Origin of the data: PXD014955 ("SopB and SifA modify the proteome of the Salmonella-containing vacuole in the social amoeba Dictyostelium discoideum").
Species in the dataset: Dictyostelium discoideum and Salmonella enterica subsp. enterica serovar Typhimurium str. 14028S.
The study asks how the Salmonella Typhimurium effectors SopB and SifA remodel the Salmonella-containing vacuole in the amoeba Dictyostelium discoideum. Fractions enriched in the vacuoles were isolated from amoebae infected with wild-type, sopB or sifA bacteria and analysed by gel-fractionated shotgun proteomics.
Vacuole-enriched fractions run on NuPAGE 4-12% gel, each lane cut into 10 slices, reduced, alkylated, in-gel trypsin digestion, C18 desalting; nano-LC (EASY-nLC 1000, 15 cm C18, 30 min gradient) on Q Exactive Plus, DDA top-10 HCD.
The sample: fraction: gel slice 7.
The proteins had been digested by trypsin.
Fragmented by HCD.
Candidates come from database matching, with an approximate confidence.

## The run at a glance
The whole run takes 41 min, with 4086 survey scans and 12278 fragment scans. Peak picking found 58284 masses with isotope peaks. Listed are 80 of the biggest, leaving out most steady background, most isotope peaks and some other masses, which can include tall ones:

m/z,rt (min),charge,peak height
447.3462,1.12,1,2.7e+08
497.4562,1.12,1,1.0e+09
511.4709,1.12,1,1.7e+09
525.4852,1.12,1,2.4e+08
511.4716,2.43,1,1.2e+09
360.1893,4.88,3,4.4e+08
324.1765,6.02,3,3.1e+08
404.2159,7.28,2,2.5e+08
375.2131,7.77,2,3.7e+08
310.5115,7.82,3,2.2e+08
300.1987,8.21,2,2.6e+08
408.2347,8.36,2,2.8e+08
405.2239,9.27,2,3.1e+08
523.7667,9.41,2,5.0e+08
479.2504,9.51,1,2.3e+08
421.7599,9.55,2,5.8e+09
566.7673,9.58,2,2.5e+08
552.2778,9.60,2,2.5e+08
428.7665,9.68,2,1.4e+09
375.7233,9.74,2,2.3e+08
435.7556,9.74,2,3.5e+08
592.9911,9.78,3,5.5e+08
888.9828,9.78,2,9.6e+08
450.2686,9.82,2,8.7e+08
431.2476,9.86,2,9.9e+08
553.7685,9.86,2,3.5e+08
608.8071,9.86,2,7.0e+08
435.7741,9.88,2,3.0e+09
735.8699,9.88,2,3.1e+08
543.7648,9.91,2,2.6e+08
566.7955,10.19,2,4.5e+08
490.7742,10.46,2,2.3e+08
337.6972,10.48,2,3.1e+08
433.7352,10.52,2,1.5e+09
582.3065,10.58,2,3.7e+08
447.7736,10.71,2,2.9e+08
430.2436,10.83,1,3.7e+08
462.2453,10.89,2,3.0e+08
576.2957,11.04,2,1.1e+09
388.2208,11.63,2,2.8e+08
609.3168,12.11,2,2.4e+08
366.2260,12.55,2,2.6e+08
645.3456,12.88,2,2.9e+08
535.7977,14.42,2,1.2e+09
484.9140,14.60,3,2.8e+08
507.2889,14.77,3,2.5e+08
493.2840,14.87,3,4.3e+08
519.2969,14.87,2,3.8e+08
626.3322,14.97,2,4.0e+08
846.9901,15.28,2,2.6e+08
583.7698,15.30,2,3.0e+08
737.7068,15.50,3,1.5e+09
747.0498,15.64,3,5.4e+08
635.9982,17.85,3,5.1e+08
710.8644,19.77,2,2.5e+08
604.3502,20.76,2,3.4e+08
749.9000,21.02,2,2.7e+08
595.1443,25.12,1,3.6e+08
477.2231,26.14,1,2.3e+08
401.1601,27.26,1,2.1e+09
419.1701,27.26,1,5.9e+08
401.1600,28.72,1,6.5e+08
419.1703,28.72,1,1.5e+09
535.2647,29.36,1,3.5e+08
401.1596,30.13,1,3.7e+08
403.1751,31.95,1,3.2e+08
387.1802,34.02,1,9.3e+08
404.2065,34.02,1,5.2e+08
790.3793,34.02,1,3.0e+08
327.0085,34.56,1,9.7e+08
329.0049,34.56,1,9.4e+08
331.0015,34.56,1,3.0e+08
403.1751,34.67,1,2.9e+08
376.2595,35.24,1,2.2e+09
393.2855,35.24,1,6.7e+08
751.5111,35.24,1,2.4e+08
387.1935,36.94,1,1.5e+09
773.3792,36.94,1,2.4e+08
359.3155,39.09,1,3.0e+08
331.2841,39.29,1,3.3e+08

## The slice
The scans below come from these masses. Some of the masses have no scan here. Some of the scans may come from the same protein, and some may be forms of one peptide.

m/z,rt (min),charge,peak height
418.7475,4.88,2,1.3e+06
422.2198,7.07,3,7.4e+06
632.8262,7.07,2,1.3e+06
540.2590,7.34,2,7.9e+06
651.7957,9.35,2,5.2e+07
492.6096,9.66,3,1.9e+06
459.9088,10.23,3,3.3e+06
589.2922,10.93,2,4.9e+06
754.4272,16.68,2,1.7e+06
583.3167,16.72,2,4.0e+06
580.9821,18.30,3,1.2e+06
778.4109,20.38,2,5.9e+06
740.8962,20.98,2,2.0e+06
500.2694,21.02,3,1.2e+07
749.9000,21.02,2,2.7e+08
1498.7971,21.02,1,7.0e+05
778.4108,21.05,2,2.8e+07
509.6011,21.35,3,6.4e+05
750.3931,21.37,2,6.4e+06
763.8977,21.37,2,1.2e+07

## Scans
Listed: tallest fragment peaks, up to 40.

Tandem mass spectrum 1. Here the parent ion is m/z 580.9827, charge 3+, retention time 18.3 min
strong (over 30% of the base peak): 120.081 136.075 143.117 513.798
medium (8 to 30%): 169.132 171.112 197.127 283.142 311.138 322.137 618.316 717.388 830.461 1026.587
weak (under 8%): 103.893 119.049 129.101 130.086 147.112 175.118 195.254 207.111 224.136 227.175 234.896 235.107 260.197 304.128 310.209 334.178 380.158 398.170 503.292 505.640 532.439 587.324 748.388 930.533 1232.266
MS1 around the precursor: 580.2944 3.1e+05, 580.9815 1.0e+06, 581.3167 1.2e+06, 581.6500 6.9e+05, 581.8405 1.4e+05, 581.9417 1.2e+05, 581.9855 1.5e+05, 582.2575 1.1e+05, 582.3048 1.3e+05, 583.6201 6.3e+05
Best candidate: GLYFSFPVIVDNK[Carbamidomethyl]GK [about even] / GLYFSFPVIVD[Carbamidomethyl]NKGK [less likely]
Protein: Probable malate dehydrogenase 2, mitochondrial (mdhB, Q54D04), if the peptide is right
Peak identities under the best match: imm. F (120.081), y1-H2O (129.101), y1-NH3 (130.086), imm. Y (136.075), a2 (143.117), y1 (147.112), int. PV-CO (169.132), b2 (171.112), int. PV (197.127), int. FS-CO (207.111), int. FS (235.107), int. YF-CO (283.142), int. PVI (310.209), int. YF (311.138), b3 (334.178), int. YFS-H2O (380.158), int. YFS (398.170), y4 (503.292), y9(2+) (513.798), y10(2+) (587.324), y5 (618.316), y6 (717.388), y7 (830.461), y9 (1026.587)

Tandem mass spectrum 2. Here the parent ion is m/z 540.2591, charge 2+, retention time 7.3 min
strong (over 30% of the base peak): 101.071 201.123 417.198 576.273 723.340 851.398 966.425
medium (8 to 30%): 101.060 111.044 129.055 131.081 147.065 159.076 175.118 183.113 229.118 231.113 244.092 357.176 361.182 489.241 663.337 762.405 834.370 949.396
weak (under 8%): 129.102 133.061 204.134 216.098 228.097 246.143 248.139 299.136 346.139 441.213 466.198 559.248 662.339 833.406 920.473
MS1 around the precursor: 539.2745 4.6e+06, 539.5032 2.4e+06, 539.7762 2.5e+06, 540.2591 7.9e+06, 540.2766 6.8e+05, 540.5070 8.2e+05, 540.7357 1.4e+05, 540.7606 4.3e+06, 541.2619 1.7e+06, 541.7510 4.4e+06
Best candidate: LDQFSQE[Carbamidomethyl]R [highly likely]
Protein: Probable malate dehydrogenase 2, mitochondrial (mdhB, Q54D04)
Peak identities: imm. Q (101.071), y1 (175.118), a2 (201.123), int. SQ (216.098), b2 (229.118), int. DQ (244.092), b3 (357.176), y2 (361.182), y6-H2O(2+) (417.198), y3 (489.241), y4-NH3 (559.248), y4 (576.273), y5 (723.340), y6-NH3 (834.370), y6 (851.398), y7-NH3 (949.396), y7 (966.425)

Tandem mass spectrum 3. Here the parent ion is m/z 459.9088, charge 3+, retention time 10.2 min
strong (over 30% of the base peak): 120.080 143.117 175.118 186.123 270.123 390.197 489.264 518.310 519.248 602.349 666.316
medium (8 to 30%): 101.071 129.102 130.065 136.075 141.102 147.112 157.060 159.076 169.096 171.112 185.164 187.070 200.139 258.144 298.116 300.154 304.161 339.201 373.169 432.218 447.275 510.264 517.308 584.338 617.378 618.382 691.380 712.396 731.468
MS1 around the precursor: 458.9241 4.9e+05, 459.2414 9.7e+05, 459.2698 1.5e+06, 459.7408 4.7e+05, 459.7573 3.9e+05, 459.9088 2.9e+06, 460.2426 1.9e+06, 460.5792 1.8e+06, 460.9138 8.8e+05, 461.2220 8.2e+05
Best candidate: GLK[Carbamidomethyl]LDQFSQER [less likely] / GLKLD[Carbamidomethyl]QFSQER [less likely] / [Carbamidomethyl]-GLKLDQFSQER [less likely]
Protein: Probable malate dehydrogenase 2, mitochondrial (mdhB, Q54D04), if the peptide is right
Peak identities under the best match: imm. Q (101.071), imm. F (120.080), a2 (143.117), b2 (171.112), y1 (175.118), y2 (304.161), b3-NH3 (339.201), y3 (432.218), y4 (519.248), b5 (584.338), y5 (666.316), b6 (712.396)

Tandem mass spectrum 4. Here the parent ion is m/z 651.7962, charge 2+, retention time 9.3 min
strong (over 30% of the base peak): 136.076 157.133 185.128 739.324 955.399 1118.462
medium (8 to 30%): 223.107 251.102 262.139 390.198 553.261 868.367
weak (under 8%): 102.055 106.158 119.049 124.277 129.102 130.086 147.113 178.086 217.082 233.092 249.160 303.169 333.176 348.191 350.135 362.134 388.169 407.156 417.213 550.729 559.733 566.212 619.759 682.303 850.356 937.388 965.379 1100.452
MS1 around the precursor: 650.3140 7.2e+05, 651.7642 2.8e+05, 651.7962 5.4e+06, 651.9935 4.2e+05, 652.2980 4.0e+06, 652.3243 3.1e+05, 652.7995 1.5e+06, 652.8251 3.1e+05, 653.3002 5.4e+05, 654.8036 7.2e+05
Best candidate: AIYSEGEYGADK [almost certain]
Protein: Probable malate dehydrogenase 2, mitochondrial (mdhB, Q54D04)
Peak identities: imm. E (102.055), y1-H2O (129.102), y1-NH3 (130.086), imm. Y (136.076), y1 (147.113), a2 (157.133), b2 (185.128), int. SE (217.082), int. YS-CO (223.107), int. YS-H2O (233.092), int. YS (251.102), y2 (262.139), y3 (333.176), b3 (348.191), int. GEY (350.135), y4 (390.198), int. GEYG (407.156), b4-H2O (417.213), y10-H2O(2+) (550.729), y5 (553.261), y10(2+) (559.733), y6 (682.303), y7 (739.324), y8-H2O (850.356), y8 (868.367), y9-H2O (937.388), y9 (955.399), y10-H2O (1100.452), y10 (1118.462)

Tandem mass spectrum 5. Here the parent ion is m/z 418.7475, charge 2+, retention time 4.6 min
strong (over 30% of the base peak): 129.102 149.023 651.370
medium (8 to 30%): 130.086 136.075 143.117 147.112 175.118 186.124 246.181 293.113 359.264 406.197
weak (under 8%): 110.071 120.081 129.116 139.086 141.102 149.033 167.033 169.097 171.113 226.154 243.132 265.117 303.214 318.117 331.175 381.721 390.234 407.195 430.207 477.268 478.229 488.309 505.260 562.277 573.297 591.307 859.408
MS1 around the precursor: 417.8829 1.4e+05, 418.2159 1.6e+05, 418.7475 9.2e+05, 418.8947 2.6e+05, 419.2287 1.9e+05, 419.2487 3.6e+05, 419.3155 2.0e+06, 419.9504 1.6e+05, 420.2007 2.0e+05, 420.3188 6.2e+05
Best candidate: GKYEIVK [almost certain]
Protein: Probable malate dehydrogenase 2, mitochondrial (mdhB, Q54D04)
Peak identities: y1-H2O (129.102), y1-NH3 (130.086), imm. Y (136.075), y1 (147.112), b2-NH3 (169.097), b2 (186.124), y2 (246.181), b3-H2O (331.175), y3 (359.264), y6-NH3(2+) (381.721), y6(2+) (390.234), int. YEI (406.197), b4 (478.229), y4 (488.309), b5-H2O (573.297), b5 (591.307), y5 (651.370)

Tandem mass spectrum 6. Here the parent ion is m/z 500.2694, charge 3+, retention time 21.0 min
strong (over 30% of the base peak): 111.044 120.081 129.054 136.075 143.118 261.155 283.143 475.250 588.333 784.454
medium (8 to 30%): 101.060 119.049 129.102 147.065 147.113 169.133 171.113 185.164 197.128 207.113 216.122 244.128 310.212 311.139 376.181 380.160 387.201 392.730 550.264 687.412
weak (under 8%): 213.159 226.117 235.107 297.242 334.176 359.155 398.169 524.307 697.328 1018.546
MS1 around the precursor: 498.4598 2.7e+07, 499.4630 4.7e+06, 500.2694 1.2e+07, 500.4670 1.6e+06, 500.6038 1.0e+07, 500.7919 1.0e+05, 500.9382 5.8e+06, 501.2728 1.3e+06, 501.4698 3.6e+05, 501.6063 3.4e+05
Best candidate: GLYFSFPVIVDNK [almost certain]
Protein: Probable malate dehydrogenase 2, mitochondrial (mdhB, Q54D04)
Peak identities: imm. F (120.081), y1-H2O (129.102), imm. Y (136.075), a2 (143.118), y1 (147.113), int. PV-CO (169.133), b2 (171.113), int. VI-CO (185.164), int. PV (197.128), int. FS-CO (207.113), int. VI (213.159), int. FS (235.107), y2-NH3 (244.128), y2 (261.155), int. YF-CO (283.143), int. PVI (310.212), int. YF (311.139), b3 (334.176), y3-NH3 (359.155), y3 (376.181), int. YFS-H2O (380.160), y7(2+) (392.730), int. YFS (398.169), y4 (475.250), int. PVIVD (524.307), b5-H2O (550.264), y5 (588.333), b6-H2O (697.328), y7 (784.454), y9 (1018.546)

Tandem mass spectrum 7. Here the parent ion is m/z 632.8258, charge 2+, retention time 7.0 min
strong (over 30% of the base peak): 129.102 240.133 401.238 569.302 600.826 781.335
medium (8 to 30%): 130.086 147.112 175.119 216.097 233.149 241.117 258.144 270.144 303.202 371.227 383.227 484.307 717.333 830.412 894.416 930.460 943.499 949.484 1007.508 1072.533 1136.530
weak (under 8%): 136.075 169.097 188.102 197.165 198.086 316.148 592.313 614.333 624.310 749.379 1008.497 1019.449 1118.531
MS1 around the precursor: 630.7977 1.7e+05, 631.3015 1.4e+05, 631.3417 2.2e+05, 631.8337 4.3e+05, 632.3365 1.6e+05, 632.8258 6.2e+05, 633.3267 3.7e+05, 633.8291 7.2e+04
Best candidate: KELLSEM[Oxidation]DGVK [almost certain]
Protein: Probable malate dehydrogenase 2, mitochondrial (mdhB, Q54D04)
Peak identities: y1-H2O (129.102), y1-NH3 (130.086), y1 (147.112), b2-H2O (240.133), b2-NH3 (241.117), b2 (258.144), y3 (303.202), b3 (371.227), b4 (484.307), precursor-CH4SO(2+) (600.826), precursor-NH3(2+) (624.310), y7-CH4SO (717.333), y7 (781.335), y8 (894.416), y9-CH4SO (943.499), y9 (1007.508), b9 (1019.449), b10 (1118.531), y10 (1136.530)

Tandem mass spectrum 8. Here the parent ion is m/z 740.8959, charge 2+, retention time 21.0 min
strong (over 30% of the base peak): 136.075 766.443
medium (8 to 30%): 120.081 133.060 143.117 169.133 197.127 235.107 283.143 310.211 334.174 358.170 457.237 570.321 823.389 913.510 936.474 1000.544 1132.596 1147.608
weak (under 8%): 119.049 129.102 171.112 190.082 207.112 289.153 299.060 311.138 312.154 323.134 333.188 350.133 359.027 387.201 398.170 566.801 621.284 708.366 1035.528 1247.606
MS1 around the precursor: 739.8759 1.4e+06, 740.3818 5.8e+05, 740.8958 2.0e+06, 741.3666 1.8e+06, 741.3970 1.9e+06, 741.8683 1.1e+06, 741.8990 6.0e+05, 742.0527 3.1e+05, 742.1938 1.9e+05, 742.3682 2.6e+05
Compared with scan 6, the neutral mass is about 18.01 Da lighter. The peaks in common include scan 6's b2 and b3. Moved by the same mass: scan 6's y3 to 358.170, y4 to 457.237, y5 to 570.321, y7 to 766.443, y9 to 1000.544.
Best candidate: GLYFSFPVIVD[Dehydrated]NK [highly likely]
Protein: Probable malate dehydrogenase 2, mitochondrial (mdhB, Q54D04)
Peak identities: imm. F (120.081), y1-H2O (129.102), imm. Y (136.075), a2 (143.117), int. PV-CO (169.133), b2 (171.112), int. PV (197.127), int. FS-CO (207.112), int. FS (235.107), int. YF-CO (283.143), int. PVI (310.211), int. YF (311.138), b3 (334.174), y3 (358.170), int. YFS (398.170), y4 (457.237), y5 (570.321), y7 (766.443), y8 (913.510), y9 (1000.544), y10 (1147.608)

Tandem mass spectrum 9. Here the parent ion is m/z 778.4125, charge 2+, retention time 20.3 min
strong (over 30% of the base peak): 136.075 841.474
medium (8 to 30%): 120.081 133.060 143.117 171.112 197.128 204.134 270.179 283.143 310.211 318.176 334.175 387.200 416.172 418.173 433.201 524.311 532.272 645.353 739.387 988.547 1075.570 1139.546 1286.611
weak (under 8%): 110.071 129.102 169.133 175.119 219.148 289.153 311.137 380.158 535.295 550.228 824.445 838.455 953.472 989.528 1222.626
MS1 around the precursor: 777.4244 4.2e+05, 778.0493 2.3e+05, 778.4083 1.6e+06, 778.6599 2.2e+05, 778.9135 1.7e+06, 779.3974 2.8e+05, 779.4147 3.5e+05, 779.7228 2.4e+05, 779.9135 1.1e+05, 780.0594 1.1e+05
Best candidate: no reliable match

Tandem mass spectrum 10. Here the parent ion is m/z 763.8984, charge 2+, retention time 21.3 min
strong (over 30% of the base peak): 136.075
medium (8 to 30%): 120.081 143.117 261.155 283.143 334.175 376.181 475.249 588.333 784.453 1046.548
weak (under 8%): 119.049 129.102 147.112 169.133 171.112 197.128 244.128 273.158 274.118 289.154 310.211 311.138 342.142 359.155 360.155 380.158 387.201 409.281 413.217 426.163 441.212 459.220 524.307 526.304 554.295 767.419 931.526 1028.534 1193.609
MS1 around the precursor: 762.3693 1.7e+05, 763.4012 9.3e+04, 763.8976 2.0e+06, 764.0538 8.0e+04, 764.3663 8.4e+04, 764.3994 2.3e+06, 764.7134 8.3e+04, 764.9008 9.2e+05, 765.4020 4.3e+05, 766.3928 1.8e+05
Against scan 6, the neutral mass is about 28.00 Da heavier. The peaks in common include scan 6's b2, b3, y1, y2, y3, y4, y5 and y7. Shifted by that mass: scan 6's y9 to 1046.548.
Best candidate: GLYFS[Formyl]FPVIVDNK [highly likely]
Protein: Probable malate dehydrogenase 2, mitochondrial (mdhB, Q54D04)
Peak identities: imm. F (120.081), y1-H2O (129.102), imm. Y (136.075), a2 (143.117), y1 (147.112), int. PV-CO (169.133), b2 (171.112), int. PV (197.128), y2-NH3 (244.128), y2 (261.155), int. YF-CO (283.143), int. PVI (310.211), int. YF (311.138), b3 (334.175), int. S[Formyl]FP-H2O (342.142), y3-NH3 (359.155), int. S[Formyl]FP (360.155), y3 (376.181), int. PVIV (409.281), int. YFS[Formyl] (426.163), int. S[Formyl]FPV (459.220), y4 (475.249), int. PVIVD (524.307), y5 (588.333), y7 (784.453), y8 (931.526), y9-H2O (1028.534), y9 (1046.548), y10 (1193.609)

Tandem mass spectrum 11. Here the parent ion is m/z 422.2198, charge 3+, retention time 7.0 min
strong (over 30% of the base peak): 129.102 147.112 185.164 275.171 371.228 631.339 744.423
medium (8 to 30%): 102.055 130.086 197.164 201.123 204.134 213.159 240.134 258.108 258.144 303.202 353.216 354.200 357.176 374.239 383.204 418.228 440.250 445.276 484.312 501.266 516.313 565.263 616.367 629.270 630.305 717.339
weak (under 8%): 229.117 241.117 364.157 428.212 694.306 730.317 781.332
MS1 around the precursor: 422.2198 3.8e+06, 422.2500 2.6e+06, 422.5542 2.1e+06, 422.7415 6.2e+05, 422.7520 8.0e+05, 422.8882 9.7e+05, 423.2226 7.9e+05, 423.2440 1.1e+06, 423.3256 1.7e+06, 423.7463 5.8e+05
Same neutral mass as scan 7, at another charge and at about the same time. The peaks in common include that scan's b2, b3, b4, y1, y3 and y7.
Best candidate: KELLSEM[Oxidation]DGVK [almost certain]
Protein: Probable malate dehydrogenase 2, mitochondrial (mdhB, Q54D04)
Peak identities: imm. E (102.055), y1-H2O (129.102), y1-NH3 (130.086), y1 (147.112), b2-H2O (240.134), b2-NH3 (241.117), b2 (258.144), y3 (303.202), b3-H2O (353.216), b3-NH3 (354.200), b3 (371.228), y4 (418.228), b4 (484.312), y5-CH4SO (501.266), y5 (565.263), y6-CH4SO (630.305), y6 (694.306), y7-CH4SO (717.339), y7 (781.332)

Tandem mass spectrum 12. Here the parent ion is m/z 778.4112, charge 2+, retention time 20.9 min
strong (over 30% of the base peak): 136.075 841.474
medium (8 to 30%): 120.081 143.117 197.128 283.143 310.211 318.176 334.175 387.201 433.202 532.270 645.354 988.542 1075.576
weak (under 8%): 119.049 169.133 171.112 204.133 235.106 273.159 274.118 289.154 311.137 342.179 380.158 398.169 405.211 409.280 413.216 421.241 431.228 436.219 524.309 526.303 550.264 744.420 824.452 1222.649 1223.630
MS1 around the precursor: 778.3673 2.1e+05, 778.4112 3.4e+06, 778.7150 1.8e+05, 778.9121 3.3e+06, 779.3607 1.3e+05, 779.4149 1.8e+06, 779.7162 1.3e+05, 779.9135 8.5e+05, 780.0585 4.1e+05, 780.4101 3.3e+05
Best candidate: none found

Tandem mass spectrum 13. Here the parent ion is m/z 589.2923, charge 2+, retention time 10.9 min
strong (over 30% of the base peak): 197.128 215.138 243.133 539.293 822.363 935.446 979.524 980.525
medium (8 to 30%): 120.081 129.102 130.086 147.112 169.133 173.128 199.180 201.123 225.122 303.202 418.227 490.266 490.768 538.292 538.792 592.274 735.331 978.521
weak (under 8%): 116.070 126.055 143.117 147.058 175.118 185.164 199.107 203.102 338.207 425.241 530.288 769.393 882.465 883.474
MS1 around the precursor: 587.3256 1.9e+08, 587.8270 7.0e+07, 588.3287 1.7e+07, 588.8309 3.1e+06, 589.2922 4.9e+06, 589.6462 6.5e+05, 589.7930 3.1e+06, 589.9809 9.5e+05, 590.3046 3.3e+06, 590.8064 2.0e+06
Against scan 11, this peptide measures about 87.07 Da lighter. The peaks in common include that scan's y1, y3 and y4.
Best candidate: ELLSE[Carbamidomethyl]MDGVK [more likely than not] / ELLSEM[Carbamidomethyl]DGVK [less likely]
Protein: Probable malate dehydrogenase 2, mitochondrial (mdhB, Q54D04), if the peptide is right
Peak identities under the best match: y1-H2O (129.102), y1-NH3 (130.086), y1 (147.112), int. LS-CO (173.128), int. LS (201.123), a2 (215.138), b2-H2O (225.122), b2 (243.133), y3 (303.202), b3-H2O (338.207), y4 (418.227), b4-H2O (425.241), y6 (735.331), y7 (822.363), y8 (935.446)

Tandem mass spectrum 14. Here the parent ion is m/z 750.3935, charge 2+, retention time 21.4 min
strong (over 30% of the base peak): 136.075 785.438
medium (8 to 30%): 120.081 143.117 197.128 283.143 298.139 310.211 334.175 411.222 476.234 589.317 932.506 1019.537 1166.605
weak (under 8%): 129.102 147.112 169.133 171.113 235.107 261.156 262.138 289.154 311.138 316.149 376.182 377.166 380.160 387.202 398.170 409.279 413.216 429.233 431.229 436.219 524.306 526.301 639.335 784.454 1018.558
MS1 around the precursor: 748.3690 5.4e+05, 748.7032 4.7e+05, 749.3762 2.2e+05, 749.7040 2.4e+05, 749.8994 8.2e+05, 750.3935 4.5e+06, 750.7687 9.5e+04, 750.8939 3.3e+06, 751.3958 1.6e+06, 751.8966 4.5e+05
Relative to scan 6, the neutral mass is about 0.99 Da heavier. The peaks in common include that scan's b2, b3 and y1. Moved by the same mass: that scan's y2 to 262.138, y3 to 377.166, y4 to 476.234, y5 to 589.317, y7 to 785.438.
Best candidate: GLYFSFPVIVDN[Deamidated]K [almost certain]
Protein: Probable malate dehydrogenase 2, mitochondrial (mdhB, Q54D04)
Peak identities: imm. F (120.081), y1-H2O (129.102), imm. Y (136.075), a2 (143.117), y1 (147.112), int. PV-CO (169.133), b2 (171.113), int. PV (197.128), int. FS (235.107), y2 (262.138), int. YF-CO (283.143), int. PVI (310.211), int. YF (311.138), b3 (334.175), y3 (377.166), int. YFS-H2O (380.160), int. YFS (398.170), int. PVIV (409.279), int. SFPV (431.229), y4 (476.234), int. PVIVD (524.306), y5 (589.317), int. PVIVDN[Deamidated] (639.335), y7 (785.438), y8 (932.506), y9 (1019.537), y10 (1166.605)

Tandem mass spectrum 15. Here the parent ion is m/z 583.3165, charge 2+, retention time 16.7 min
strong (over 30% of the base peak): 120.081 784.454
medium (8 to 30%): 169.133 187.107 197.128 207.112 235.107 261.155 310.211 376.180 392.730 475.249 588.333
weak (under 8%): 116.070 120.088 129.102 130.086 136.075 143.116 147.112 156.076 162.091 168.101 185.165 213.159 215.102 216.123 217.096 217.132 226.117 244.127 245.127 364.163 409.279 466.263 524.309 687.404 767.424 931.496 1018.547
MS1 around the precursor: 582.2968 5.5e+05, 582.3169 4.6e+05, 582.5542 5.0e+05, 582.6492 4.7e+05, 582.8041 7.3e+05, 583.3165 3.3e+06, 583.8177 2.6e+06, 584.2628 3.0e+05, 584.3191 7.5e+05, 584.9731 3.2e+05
Relative to scan 6, the neutral mass is about 333.17 Da lighter. Recurring here: that scan's y1, y2, y3, y4, y5, y7, y7(2+) and y9.
Best candidate: FSFPVIVDNK [almost certain]
Protein: Probable malate dehydrogenase 2, mitochondrial (mdhB, Q54D04)
Peak identities: imm. F (120.081), y1-H2O (129.102), y1-NH3 (130.086), y1 (147.112), int. PV-CO (169.133), int. VI-CO (185.165), int. VD-CO (187.107), int. PV (197.128), a2 (207.112), int. VI (213.159), int. VD (215.102), b2-H2O (217.096), int. FP-CO (217.132), b2 (235.107), y2-NH3 (244.127), int. FP (245.127), y2 (261.155), int. PVI (310.211), b3-H2O (364.163), y3 (376.180), y7(2+) (392.730), int. PVIV (409.279), y8(2+) (466.263), y4 (475.249), int. PVIVD (524.309), y5 (588.333), y6 (687.404), y7-NH3 (767.424), y7 (784.454), y9 (1018.547)

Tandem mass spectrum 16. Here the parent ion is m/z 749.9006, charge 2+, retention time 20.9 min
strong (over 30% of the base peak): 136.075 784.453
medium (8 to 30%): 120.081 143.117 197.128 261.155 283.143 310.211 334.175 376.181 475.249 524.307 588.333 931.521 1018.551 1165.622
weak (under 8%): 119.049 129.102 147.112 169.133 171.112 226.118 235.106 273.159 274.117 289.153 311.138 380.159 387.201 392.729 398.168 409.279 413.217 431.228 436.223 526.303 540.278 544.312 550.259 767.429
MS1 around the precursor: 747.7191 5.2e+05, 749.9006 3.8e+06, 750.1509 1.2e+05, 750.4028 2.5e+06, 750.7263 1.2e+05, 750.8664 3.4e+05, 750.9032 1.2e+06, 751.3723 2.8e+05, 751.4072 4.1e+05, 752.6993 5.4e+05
Same neutral mass as scan 6, in a different charge state and at about the same time. Recurring here: scan 6's y1, y2, y3, y4, y5, y7, y7(2+) and y9.
Best candidate: GLYFSFPVIVDNK [almost certain]
Protein: Probable malate dehydrogenase 2, mitochondrial (mdhB, Q54D04)
Peak identities: imm. F (120.081), y1-H2O (129.102), imm. Y (136.075), a2 (143.117), y1 (147.112), int. PV-CO (169.133), b2 (171.112), int. PV (197.128), int. FS (235.106), y2 (261.155), int. YF-CO (283.143), int. PVI (310.211), int. YF (311.138), b3 (334.175), y3 (376.181), int. YFS-H2O (380.159), y7(2+) (392.729), int. YFS (398.168), int. PVIV (409.279), int. SFPV (431.228), y4 (475.249), int. PVIVD (524.307), b5-H2O (550.259), y5 (588.333), y7-NH3 (767.429), y7 (784.453), y8 (931.521), y9 (1018.551), y10 (1165.622)

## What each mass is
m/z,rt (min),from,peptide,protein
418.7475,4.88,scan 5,GKYEIVK,mdhB
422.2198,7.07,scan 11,KELLSEM[Oxidation]DGVK,mdhB
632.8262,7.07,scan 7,KELLSEM[Oxidation]DGVK,mdhB
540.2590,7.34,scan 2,LDQFSQE[Carbamidomethyl]R,mdhB
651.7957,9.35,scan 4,AIYSEGEYGADK,mdhB
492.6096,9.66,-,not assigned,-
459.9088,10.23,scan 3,GLK[Carbamidomethyl]LDQFSQER (only a guess),"mdhB, if the peptide is right"
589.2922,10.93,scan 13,ELLSE[Carbamidomethyl]MDGVK (uncertain),"mdhB, if the peptide is right"
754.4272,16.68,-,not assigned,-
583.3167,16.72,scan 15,FSFPVIVDNK,mdhB
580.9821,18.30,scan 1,GLYFSFPVIVDNK[Carbamidomethyl]GK (uncertain),"mdhB, if the peptide is right"
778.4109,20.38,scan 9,not assigned,-
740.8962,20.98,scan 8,GLYFSFPVIVD[Dehydrated]NK,mdhB
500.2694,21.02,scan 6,GLYFSFPVIVDNK,mdhB
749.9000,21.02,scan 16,GLYFSFPVIVDNK,mdhB
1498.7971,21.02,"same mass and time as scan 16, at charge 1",GLYFSFPVIVDNK,mdhB
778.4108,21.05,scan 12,not assigned,-
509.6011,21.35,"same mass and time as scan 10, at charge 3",GLYFS[Formyl]FPVIVDNK,mdhB
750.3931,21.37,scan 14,GLYFSFPVIVDN[Deamidated]K,mdhB
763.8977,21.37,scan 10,GLYFS[Formyl]FPVIVDNK,mdhB

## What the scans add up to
- Scans 2, 4, 5, 6, 7, 8, 10, 11, 14, 15 and 16: 6 peptides of Probable malate dehydrogenase 2, mitochondrial (mdhB, Q54D04). These scans cover residues 286-317, 321-328 and 334-344 of its 348 residues. Scans 1, 3 and 13 may belong here too.